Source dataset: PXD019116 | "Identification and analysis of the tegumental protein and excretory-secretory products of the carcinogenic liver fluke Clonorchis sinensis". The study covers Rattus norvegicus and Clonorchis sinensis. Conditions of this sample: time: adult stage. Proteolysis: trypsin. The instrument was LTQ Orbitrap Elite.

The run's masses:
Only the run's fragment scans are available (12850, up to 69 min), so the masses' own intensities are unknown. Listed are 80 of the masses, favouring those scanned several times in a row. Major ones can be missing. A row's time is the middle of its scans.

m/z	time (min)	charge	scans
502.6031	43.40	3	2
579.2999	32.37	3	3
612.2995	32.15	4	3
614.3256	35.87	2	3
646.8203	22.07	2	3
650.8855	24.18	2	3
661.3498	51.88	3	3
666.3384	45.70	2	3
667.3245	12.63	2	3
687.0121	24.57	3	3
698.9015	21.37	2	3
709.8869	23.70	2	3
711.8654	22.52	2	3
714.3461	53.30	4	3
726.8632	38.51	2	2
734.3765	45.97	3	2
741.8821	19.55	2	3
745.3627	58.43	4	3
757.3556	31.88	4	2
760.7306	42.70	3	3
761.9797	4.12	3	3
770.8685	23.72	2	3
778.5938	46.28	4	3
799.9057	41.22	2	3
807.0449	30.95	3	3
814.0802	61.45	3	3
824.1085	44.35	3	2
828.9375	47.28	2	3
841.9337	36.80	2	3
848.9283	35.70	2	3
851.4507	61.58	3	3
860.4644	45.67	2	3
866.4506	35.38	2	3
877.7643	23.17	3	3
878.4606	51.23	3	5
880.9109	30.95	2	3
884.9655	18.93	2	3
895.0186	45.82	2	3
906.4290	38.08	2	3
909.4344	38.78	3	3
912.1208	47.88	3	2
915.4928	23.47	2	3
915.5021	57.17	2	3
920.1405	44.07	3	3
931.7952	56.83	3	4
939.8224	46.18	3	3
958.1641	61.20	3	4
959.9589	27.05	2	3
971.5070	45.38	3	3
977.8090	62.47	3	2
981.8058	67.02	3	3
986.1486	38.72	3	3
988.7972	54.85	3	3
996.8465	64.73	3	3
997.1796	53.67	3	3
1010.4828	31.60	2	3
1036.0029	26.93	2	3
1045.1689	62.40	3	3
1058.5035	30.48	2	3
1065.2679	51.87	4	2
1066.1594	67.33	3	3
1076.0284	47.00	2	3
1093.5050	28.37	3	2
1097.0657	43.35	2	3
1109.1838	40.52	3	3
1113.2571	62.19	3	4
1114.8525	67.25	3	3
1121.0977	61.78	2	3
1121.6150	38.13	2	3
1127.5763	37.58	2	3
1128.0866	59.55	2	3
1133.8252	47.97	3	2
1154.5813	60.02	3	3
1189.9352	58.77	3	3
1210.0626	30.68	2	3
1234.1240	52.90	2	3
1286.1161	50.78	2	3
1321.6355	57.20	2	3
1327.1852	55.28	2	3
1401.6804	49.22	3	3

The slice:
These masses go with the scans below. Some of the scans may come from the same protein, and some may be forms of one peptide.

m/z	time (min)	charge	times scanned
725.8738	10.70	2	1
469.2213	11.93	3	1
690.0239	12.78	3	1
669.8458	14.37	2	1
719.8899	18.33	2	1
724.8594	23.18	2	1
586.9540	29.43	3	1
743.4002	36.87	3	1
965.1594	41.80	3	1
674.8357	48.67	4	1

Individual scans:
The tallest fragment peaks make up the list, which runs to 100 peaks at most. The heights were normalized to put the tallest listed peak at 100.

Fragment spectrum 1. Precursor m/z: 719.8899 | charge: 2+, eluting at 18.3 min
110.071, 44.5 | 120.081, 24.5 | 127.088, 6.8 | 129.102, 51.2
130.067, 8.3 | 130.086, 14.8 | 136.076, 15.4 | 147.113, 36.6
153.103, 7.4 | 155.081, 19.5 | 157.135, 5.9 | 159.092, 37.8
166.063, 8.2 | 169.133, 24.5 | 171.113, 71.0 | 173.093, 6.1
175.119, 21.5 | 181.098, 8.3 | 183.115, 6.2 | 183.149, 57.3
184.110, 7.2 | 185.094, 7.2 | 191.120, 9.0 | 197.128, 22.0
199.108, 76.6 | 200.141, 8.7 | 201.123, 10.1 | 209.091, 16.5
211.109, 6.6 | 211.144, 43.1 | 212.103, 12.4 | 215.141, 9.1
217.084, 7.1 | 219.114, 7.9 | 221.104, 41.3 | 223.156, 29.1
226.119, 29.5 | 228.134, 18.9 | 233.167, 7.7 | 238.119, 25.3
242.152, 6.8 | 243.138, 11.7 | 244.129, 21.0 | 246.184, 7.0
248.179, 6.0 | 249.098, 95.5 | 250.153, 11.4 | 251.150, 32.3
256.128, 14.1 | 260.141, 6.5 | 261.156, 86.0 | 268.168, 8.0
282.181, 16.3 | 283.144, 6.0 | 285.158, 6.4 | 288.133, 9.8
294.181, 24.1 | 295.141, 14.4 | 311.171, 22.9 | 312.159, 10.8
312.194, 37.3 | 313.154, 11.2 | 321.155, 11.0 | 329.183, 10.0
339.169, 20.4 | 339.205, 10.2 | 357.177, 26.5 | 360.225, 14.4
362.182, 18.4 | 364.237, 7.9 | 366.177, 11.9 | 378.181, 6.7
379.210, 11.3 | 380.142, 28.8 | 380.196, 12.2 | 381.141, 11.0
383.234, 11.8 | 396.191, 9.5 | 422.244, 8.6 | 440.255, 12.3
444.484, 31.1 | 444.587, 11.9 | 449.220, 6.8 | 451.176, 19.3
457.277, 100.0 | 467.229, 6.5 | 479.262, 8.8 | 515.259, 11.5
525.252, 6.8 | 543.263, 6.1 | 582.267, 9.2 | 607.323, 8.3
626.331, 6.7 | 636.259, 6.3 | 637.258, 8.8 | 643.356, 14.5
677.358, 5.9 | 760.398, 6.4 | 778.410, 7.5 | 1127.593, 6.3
Peaks accounted for:
- y1, 147.11
- y2, 261.16
- y3, 360.23
- y4, 457.28
- y5, 643.36
- y11, 1127.59
- b2, 199.11
- b3, 312.19
- b4, 383.23
- b5, 440.26
- y1-H2O, 129.10
- y1-NH3, 130.09
- y2-NH3, 244.13
- y5-NH3, 626.33
- b2-H2O, 181.10
- b3-H2O, 294.18
- b5-H2O, 422.24
- b8-H2O, 677.36
- b9-H2O, 778.41
- a2, 171.11
- int. GPG, 212.10
- int. AGP, 226.12
- int. PGT-H2O, 238.12
- int. LAG, 242.15
- int. PGT, 256.13
- int. PLA, 282.18
- int. PVN, 311.17
- int. GPGT, 313.15
- int. PLAG, 339.21
- int. PGTT, 357.18
- imm W, 159.09
Best match: TPLAGPGTTWPVNK
Conf.: 99%

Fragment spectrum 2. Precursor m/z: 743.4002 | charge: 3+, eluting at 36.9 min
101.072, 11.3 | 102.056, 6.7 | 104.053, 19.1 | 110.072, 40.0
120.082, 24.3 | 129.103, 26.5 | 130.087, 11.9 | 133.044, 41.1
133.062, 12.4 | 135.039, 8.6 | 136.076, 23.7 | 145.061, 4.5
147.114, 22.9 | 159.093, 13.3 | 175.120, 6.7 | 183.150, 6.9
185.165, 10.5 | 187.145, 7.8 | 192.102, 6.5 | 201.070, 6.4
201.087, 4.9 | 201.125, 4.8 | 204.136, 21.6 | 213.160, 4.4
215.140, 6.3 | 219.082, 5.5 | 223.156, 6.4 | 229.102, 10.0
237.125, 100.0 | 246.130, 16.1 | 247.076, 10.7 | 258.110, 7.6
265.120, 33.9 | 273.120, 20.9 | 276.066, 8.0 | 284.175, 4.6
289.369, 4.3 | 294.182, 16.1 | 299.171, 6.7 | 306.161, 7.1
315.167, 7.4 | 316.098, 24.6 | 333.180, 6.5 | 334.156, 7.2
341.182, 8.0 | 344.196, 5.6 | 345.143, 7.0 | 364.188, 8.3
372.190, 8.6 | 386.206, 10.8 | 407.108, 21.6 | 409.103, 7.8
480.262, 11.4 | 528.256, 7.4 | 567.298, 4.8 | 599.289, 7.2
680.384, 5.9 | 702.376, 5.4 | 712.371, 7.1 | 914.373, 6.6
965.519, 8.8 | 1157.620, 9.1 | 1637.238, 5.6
Peaks accounted for:
- y1, 147.11
- y2, 204.14
- y3, 333.18
- b2, 265.12
- b3, 364.19
- y1-H2O, 129.10
- y1-NH3, 130.09
- y3-H2O, 315.17
- a2, 237.13
- int. GEA, 258.11
- int. SGEA, 345.14
- int. PMIGE, 528.26
- int. PMIGEA, 599.29
- imm E, 102.06
- imm M, 104.05
- imm H, 110.07
- imm Y, 136.08
Best match: TYVLSGEALHPMIGEALLEGK
Conf.: 90%

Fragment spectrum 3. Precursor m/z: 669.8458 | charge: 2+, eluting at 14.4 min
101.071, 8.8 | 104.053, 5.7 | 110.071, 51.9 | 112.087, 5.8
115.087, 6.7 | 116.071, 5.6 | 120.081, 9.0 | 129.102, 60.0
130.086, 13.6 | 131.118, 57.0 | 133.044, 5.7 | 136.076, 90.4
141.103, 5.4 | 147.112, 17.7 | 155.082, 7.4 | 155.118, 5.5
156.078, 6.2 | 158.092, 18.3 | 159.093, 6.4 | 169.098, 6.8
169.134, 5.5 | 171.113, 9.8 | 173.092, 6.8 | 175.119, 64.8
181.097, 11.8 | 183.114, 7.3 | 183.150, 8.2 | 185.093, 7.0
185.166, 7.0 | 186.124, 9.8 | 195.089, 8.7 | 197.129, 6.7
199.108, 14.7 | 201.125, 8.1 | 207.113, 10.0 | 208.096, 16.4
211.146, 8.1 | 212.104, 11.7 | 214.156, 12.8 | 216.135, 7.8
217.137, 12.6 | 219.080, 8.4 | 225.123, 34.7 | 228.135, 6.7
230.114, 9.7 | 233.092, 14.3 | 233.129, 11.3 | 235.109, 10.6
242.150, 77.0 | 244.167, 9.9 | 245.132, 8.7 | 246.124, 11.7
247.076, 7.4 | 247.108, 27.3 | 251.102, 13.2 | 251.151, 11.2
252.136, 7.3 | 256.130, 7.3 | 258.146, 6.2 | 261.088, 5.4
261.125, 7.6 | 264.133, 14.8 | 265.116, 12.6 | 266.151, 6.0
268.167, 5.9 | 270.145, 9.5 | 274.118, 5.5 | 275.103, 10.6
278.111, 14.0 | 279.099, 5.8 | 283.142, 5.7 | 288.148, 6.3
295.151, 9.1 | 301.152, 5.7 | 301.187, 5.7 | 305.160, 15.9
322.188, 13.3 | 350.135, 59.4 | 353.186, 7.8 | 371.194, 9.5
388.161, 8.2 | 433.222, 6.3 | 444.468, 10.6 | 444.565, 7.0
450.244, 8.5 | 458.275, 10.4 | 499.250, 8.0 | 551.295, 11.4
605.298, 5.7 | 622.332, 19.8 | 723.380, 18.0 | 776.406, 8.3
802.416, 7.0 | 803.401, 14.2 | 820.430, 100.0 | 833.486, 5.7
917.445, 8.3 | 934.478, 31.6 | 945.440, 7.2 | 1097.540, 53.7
Peaks accounted for:
- y1, 175.12
- y2, 322.19
- y3, 450.24
- y4, 551.30
- y5, 622.33
- y6, 723.38
- y7, 820.43
- y8, 934.48
- y9, 1097.54
- b2, 242.15
- y1-NH3, 158.09
- y2-NH3, 305.16
- y3-NH3, 433.22
- y6-H2O²⁺, 353.19
- y7-H2O, 802.42
- y7-NH3, 803.40
- y8-NH3, 917.45
- b2-NH3, 225.12
- a2, 214.16
- int. TA-H2O, 155.08
- int. PT-CO, 171.11
- int. TA, 173.09
- int. PT-H2O, 181.10
- int. PT, 199.11
- int. NP, 212.10
- int. TQ, 230.11
- int. PTA-H2O, 252.14
- int. PTA, 270.15
- int. ATQ-H2O, 283.14
- int. ATQ, 301.15
- int. PTAT, 371.19
- int. PTATQ, 499.25
- imm Q, 101.07
- imm R-NH3, 112.09
- imm F, 120.08
- imm Y, 136.08
Best match: IQYNPTATQFR
Conf.: 99%

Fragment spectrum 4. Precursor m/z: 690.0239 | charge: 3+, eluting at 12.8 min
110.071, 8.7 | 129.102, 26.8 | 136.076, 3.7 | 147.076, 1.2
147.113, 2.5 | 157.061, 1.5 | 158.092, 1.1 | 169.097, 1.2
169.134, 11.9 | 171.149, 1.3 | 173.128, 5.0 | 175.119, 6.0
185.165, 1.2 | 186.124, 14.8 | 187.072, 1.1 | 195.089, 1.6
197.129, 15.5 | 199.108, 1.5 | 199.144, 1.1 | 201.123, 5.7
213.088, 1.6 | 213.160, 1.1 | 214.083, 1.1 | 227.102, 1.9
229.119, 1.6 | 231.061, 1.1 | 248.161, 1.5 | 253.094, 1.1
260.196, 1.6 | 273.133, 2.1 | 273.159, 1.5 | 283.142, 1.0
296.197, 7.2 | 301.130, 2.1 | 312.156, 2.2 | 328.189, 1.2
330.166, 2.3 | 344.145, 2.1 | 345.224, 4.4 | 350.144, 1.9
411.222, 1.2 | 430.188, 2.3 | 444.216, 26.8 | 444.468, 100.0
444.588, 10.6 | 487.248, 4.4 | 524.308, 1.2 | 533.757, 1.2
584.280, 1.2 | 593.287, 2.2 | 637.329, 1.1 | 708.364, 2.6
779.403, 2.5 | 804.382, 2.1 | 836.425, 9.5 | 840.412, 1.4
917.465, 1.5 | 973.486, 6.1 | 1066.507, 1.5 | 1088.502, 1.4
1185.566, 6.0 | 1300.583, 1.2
Peaks accounted for:
- y1, 175.12
- y3, 345.22
- y5, 637.33
- y6, 708.36
- y7, 779.40
- y8, 836.43
- y9, 973.49
- y9²⁺, 487.25
- y10, 1088.50
- y11, 1185.57
- y11²⁺, 593.29
- y12, 1300.58
- b7²⁺, 328.19
- y1-NH3, 158.09
- y11-H2O²⁺, 584.28
- b2-H2O, 157.06
- b3-H2O, 214.08
- a2, 147.08
- imm H, 110.07
- imm Y, 136.08
Best match: SSGKPVVLDPN[Deamidated]HGAAYEGIR
Conf.: 99%

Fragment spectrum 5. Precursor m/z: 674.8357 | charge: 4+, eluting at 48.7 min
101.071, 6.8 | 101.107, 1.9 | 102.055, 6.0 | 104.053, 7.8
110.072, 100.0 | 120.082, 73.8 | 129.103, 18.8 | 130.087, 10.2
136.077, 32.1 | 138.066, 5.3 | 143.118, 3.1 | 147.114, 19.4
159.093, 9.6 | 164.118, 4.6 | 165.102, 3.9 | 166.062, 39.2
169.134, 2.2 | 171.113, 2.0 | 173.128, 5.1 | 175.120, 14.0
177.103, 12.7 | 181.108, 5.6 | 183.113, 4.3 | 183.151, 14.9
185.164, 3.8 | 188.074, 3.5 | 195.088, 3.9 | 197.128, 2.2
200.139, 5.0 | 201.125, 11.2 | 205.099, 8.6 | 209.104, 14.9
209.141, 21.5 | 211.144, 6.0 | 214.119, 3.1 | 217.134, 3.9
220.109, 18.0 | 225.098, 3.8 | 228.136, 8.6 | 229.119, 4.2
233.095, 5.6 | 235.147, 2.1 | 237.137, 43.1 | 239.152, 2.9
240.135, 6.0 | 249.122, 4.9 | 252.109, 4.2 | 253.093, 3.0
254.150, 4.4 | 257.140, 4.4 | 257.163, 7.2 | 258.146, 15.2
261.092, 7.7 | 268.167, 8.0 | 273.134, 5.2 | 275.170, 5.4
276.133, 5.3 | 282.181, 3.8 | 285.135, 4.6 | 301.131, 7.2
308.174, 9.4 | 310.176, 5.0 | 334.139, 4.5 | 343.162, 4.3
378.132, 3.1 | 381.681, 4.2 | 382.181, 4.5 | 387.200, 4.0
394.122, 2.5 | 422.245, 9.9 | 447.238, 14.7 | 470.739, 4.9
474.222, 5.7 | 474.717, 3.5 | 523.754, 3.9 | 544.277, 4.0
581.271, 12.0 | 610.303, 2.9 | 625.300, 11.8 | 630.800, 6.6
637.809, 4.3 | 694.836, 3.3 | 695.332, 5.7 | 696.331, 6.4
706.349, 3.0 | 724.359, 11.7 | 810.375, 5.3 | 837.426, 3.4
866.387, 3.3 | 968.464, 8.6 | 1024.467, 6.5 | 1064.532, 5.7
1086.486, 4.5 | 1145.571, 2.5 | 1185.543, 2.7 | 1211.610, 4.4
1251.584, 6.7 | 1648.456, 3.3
Peaks accounted for:
- y1, 147.11
- y2, 310.18
- y3, 447.24
- y8, 1086.49
- y9, 1185.54
- y18³⁺, 696.33
- b2, 261.09
- b5, 610.30
- b7, 724.36
- b9, 968.46
- y1-H2O, 129.10
- y1-NH3, 130.09
- a2, 233.10
- int. HGG, 252.11
- int. PIG, 268.17
- int. GFE, 334.14
- int. DDF, 378.13
- int. YDD, 394.12
- int. PIGFE, 544.28
- imm K, 101.11
- imm E, 102.06
- imm M, 104.05
- imm H, 110.07
- imm F, 120.08
- imm Y, 136.08
Best match: MELVHGGPFPIGFEVYDDFVHYK
Conf.: 90%

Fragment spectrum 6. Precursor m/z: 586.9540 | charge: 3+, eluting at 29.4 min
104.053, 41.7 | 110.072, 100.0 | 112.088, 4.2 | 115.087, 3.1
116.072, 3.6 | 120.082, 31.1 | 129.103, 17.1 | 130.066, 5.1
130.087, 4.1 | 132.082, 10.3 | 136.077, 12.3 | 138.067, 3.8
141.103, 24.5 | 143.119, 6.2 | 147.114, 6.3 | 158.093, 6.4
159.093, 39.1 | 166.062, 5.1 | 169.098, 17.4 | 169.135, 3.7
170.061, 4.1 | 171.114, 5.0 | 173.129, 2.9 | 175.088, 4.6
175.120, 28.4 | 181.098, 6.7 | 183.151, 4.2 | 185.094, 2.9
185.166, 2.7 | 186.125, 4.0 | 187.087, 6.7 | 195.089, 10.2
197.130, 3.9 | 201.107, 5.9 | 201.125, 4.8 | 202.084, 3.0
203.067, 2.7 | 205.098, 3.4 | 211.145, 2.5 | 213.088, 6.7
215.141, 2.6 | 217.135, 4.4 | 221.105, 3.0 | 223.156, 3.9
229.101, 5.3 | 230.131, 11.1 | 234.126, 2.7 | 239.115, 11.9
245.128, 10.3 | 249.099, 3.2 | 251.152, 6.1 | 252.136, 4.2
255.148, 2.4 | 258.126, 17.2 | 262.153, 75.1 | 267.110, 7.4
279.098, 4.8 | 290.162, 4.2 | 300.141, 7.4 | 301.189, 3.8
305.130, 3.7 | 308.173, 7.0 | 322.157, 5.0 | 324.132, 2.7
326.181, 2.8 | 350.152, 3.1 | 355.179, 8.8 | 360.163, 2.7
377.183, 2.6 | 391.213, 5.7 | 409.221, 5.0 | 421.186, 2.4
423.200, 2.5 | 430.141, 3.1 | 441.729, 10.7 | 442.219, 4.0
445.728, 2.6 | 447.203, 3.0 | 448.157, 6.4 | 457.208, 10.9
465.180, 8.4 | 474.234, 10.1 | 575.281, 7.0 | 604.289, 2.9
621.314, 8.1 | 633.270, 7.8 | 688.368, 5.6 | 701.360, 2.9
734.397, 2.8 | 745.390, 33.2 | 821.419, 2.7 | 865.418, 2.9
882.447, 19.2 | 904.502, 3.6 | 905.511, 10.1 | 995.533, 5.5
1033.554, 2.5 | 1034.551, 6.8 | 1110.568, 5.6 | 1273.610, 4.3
Peaks accounted for:
- y1, 175.12
- y2, 262.15
- y3, 377.18
- y4, 474.23
- y5, 575.28
- y6, 688.37
- y7, 745.39
- y8, 882.45
- y8²⁺, 441.73
- y9, 995.53
- y10, 1110.57
- b2, 229.10
- b3, 300.14
- y1-NH3, 158.09
- y2-NH3, 245.13
- y4-NH3, 457.21
- y8-NH3, 865.42
- a2, 201.11
- int. PA-CO, 141.10
- int. GL-CO, 143.12
- int. PA, 169.10
- int. GL, 171.11
- int. PD-CO, 185.09
- int. HG, 195.09
- int. LT-H2O, 197.13
- int. DS, 203.07
- int. PD, 213.09
- int. LT, 215.14
- int. IH-CO, 223.16
- int. AW-CO, 230.13
- int. IH, 251.15
- int. AW, 258.13
- int. YD, 279.10
- int. IHG, 308.17
- int. WY-CO, 322.16
- int. WY, 350.15
- int. PAW, 355.18
- int. HGLT, 409.22
- int. DIHG, 423.20
- int. WYD, 465.18
- int. PAWYD, 633.27
- imm M, 104.05
- imm H, 110.07
- imm R-NH3, 112.09
- imm Y, 136.08
- imm W, 159.09
Best match: MPAWYDIHGLTPDSR
Conf.: 99%

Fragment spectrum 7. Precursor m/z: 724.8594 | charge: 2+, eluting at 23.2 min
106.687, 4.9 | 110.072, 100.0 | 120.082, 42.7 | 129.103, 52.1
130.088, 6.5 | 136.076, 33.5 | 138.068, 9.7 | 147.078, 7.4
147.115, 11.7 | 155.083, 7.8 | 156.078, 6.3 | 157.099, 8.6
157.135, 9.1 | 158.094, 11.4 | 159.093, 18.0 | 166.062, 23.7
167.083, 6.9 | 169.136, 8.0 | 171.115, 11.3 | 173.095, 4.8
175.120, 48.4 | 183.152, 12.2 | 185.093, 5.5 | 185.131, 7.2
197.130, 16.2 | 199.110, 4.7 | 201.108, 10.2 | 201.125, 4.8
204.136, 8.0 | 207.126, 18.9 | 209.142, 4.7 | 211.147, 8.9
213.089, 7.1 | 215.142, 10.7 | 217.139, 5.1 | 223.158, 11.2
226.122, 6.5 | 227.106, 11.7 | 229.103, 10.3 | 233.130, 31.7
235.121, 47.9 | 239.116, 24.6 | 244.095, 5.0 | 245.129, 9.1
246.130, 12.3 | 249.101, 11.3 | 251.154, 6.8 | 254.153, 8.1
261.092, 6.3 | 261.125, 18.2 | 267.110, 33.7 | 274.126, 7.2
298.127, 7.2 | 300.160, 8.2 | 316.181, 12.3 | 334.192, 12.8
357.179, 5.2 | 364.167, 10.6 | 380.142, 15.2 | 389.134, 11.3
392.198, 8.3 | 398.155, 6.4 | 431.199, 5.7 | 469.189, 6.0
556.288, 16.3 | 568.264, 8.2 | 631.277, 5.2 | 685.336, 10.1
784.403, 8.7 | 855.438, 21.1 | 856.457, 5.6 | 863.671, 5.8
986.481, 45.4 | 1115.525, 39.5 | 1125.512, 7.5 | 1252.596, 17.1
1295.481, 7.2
Peaks accounted for:
- y1, 175.12
- y4, 556.29
- y5, 685.34
- y6, 784.40
- y7, 855.44
- y8, 986.48
- y9, 1115.53
- y10, 1252.60
- b2, 197.13
- b3, 334.19
- y1-NH3, 158.09
- y2-NH3, 245.13
- y3-NH3, 392.20
- b3-H2O, 316.18
- a2, 169.14
- int. PHE, 364.17
- int. EMAV, 431.20
- int. HEMA, 469.19
- imm H, 110.07
- imm F, 120.08
Best match: VPHEMAVEFFSR
Conf.: 99%

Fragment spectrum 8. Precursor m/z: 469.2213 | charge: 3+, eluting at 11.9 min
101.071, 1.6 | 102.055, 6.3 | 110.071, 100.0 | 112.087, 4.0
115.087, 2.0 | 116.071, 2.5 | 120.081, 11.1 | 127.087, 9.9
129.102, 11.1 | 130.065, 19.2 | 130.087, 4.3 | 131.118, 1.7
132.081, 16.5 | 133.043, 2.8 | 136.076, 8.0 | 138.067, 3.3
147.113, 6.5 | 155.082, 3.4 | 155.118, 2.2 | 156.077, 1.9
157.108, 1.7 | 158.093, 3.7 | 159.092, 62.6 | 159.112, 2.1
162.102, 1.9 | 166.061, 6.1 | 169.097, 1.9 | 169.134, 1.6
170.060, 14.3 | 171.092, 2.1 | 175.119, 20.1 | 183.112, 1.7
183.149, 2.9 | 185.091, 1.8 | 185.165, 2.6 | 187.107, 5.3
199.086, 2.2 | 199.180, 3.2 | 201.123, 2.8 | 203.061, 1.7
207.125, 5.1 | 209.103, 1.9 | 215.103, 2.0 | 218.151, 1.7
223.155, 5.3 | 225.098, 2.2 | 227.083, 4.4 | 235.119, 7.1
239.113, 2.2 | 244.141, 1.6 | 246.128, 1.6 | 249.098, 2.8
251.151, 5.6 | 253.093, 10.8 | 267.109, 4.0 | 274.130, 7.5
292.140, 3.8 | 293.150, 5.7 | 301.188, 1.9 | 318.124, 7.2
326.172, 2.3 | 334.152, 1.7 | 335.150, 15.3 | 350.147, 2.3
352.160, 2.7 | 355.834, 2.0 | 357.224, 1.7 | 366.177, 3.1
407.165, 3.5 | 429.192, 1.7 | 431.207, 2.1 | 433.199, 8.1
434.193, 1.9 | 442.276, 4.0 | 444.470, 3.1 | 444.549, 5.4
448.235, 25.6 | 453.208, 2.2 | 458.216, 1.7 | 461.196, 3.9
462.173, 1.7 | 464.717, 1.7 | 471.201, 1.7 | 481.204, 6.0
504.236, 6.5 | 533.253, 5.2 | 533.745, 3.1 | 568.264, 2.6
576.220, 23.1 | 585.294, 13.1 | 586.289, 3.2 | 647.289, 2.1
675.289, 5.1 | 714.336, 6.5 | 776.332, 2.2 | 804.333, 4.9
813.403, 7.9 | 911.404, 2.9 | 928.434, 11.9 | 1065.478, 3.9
Peaks accounted for:
- y1, 175.12
- y2, 335.15
- y3, 448.24
- y4, 585.29
- y4²⁺, 293.15
- y5, 714.34
- y6, 813.40
- y7, 928.43
- y7²⁺, 464.72
- y8²⁺, 533.25
- y8³⁺, 355.83
- y1-H2O, 157.11
- y1-NH3, 158.09
- y2-NH3, 318.12
- y3-NH3, 431.21
- y4-NH3, 568.26
- y7-NH3, 911.40
- int. GP-CO, 127.09
- int. GP, 155.08
- int. DV-CO, 187.11
- int. PH-CO, 207.13
- int. DV, 215.10
- int. HL-CO, 223.16
- int. HD-CO, 225.10
- int. PH, 235.12
- int. EH-CO, 239.11
- int. EH-H2O, 249.10
- int. HL, 251.15
- int. HD, 253.09
- int. EH, 267.11
- int. GPH, 292.14
- int. PHD, 350.15
- int. HDV, 352.16
- int. VEH, 366.18
- int. GPHD, 407.17
- int. HDVE, 481.20
- imm E, 102.06
- imm H, 110.07
- imm R-NH3, 112.09
- imm C(cam), 133.04
- imm W, 159.09
Best match: WGPHDVEHLC[Carbamidomethyl]R
Conf.: 99%

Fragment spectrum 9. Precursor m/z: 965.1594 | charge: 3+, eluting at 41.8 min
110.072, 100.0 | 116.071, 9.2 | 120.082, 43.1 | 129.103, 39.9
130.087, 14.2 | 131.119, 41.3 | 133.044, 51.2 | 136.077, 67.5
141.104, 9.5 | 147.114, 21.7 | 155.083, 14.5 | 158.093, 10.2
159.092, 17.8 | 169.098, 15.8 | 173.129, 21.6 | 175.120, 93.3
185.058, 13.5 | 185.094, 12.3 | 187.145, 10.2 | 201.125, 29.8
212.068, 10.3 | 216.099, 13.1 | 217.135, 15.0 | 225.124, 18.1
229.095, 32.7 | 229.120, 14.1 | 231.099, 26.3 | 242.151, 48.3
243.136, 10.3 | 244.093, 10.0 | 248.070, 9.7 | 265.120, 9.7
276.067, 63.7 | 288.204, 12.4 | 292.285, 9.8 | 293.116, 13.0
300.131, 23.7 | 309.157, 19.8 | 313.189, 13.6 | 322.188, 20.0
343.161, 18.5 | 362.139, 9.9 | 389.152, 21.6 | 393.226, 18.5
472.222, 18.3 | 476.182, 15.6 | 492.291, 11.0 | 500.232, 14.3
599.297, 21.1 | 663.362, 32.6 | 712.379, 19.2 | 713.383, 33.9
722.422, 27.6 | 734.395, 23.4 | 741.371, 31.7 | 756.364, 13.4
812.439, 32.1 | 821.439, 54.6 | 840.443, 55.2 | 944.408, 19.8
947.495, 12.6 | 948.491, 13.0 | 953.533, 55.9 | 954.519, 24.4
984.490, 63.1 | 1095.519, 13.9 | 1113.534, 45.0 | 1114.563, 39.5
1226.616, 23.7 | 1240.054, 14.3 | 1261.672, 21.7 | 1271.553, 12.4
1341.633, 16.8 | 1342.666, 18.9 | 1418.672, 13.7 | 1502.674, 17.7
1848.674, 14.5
Peaks accounted for:
- y1, 175.12
- y2, 322.19
- y3, 393.23
- y4, 492.29
- y6, 663.36
- y7, 734.40
- y8, 821.44
- y9, 984.49
- y10, 1113.53
- y11, 1226.62
- y12, 1341.63
- b2, 242.15
- b3, 313.19
- b7, 741.37
- b8, 840.44
- b9, 953.53
- y1-NH3, 158.09
- y10-H2O, 1095.52
- b2-NH3, 225.12
- b13-H2O, 1261.67
- a8, 812.44
- int. PA-CO, 141.10
- int. PA, 169.10
- int. SL-CO, 173.13
- int. SL, 201.13
- int. ASG, 216.10
- int. DI, 229.12
- int. IE, 243.14
- int. C[Carbamidomethyl]D-CO, 248.07
- int. EY-CO, 265.12
- int. C[Carbamidomethyl]D, 276.07
- int. EY, 293.12
- int. LC[Carbamidomethyl]D, 389.15
- int. SLC[Carbamidomethyl]D, 476.18
- imm H, 110.07
- imm F, 120.08
- imm C(cam), 133.04
- imm Y, 136.08
Best match: LQASGFHVLPAASLC[Carbamidomethyl]DIEYSAGNVAFR
Conf.: 99%

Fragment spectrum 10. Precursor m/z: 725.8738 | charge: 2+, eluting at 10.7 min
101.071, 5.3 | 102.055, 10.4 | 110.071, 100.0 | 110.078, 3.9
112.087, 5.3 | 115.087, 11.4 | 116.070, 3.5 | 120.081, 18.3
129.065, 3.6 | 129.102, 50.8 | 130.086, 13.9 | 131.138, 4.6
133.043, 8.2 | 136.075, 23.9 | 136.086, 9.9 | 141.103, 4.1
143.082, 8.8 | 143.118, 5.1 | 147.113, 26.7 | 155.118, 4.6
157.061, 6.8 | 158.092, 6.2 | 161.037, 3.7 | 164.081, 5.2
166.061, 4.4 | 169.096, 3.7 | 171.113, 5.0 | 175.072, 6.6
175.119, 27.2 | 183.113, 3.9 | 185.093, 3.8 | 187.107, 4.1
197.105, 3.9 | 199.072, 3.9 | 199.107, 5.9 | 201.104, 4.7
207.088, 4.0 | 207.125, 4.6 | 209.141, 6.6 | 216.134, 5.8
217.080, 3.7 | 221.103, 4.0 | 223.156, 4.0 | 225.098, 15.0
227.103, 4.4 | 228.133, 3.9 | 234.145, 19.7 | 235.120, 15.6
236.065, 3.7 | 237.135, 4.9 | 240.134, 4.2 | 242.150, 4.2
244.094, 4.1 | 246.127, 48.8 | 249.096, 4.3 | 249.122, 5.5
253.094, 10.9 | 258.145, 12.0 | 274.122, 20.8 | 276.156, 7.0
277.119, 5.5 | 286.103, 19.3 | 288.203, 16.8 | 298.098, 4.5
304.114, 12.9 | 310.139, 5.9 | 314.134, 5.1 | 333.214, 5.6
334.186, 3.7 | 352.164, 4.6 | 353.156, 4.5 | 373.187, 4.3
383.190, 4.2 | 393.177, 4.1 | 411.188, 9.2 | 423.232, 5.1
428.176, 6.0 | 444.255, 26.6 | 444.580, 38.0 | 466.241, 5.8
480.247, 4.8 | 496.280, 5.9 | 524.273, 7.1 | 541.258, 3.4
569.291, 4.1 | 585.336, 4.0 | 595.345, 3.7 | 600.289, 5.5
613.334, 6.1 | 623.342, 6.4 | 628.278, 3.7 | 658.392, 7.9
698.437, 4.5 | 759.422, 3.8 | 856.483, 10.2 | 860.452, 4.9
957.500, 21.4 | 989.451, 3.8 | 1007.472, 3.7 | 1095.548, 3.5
Peaks accounted for:
- y1, 175.12
- y2, 288.20
- y5, 658.39
- y7, 860.45
- y8, 957.50
- b2, 143.08
- b3, 242.15
- y1-NH3, 158.09
- a2, 115.09
- int. VDH, 352.16
- int. PSDQ, 428.18
- int. PSDQL, 541.26
- imm Q, 101.07
- imm E, 102.06
- imm H, 110.07
- imm R-NH3, 112.09
Best match: AAVDHPSDQLELR
Conf.: 70%

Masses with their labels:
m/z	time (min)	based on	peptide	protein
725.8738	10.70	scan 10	AAVDHPSDQLELR (uncertain)	Microtubule-associated protein 1S (H2KUA5), if the peptide is right
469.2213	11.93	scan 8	WGPHDVEHLC[Carbamidomethyl]R	Microtubule-associated protein 1S (H2KUA5)
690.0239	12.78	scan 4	SSGKPVVLDPN[Deamidated]HGAAYEGIR	Microtubule-associated protein 1S (H2KUA5)
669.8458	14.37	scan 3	IQYNPTATQFR	Microtubule-associated protein 1S (H2KUA5)
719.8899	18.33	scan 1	TPLAGPGTTWPVNK	Microtubule-associated protein 1S (H2KUA5)
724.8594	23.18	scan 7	VPHEMAVEFFSR	Microtubule-associated protein 1S (H2KUA5)
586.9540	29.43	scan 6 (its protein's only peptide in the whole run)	MPAWYDIHGLTPDSR	palmitoyl-protein hydrolase (C9V3L0) (rests on one peptide)
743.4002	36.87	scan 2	TYVLSGEALHPMIGEALLEGK	Microtubule-associated protein 1S (H2KUA5)
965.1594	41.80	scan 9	LQASGFHVLPAASLC[Carbamidomethyl]DIEYSAGNVAFR	Microtubule-associated protein 1S (H2KUA5)
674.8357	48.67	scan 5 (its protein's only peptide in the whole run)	MELVHGGPFPIGFEVYDDFVHYK	Cathepsin C (G7YUA0) (rests on one peptide)

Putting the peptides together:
- Scans 1, 2, 3, 4, 7, 8 and 9: 7 peptides of Microtubule-associated protein 1S (CLF_108340, H2KUA5). These scans cover residues 77-87, 173-186, 214-233, 2085-2096, 2101-2121, 2124-2134 and 2176-2202 of its 2210 residues. Scan 10 may belong here too.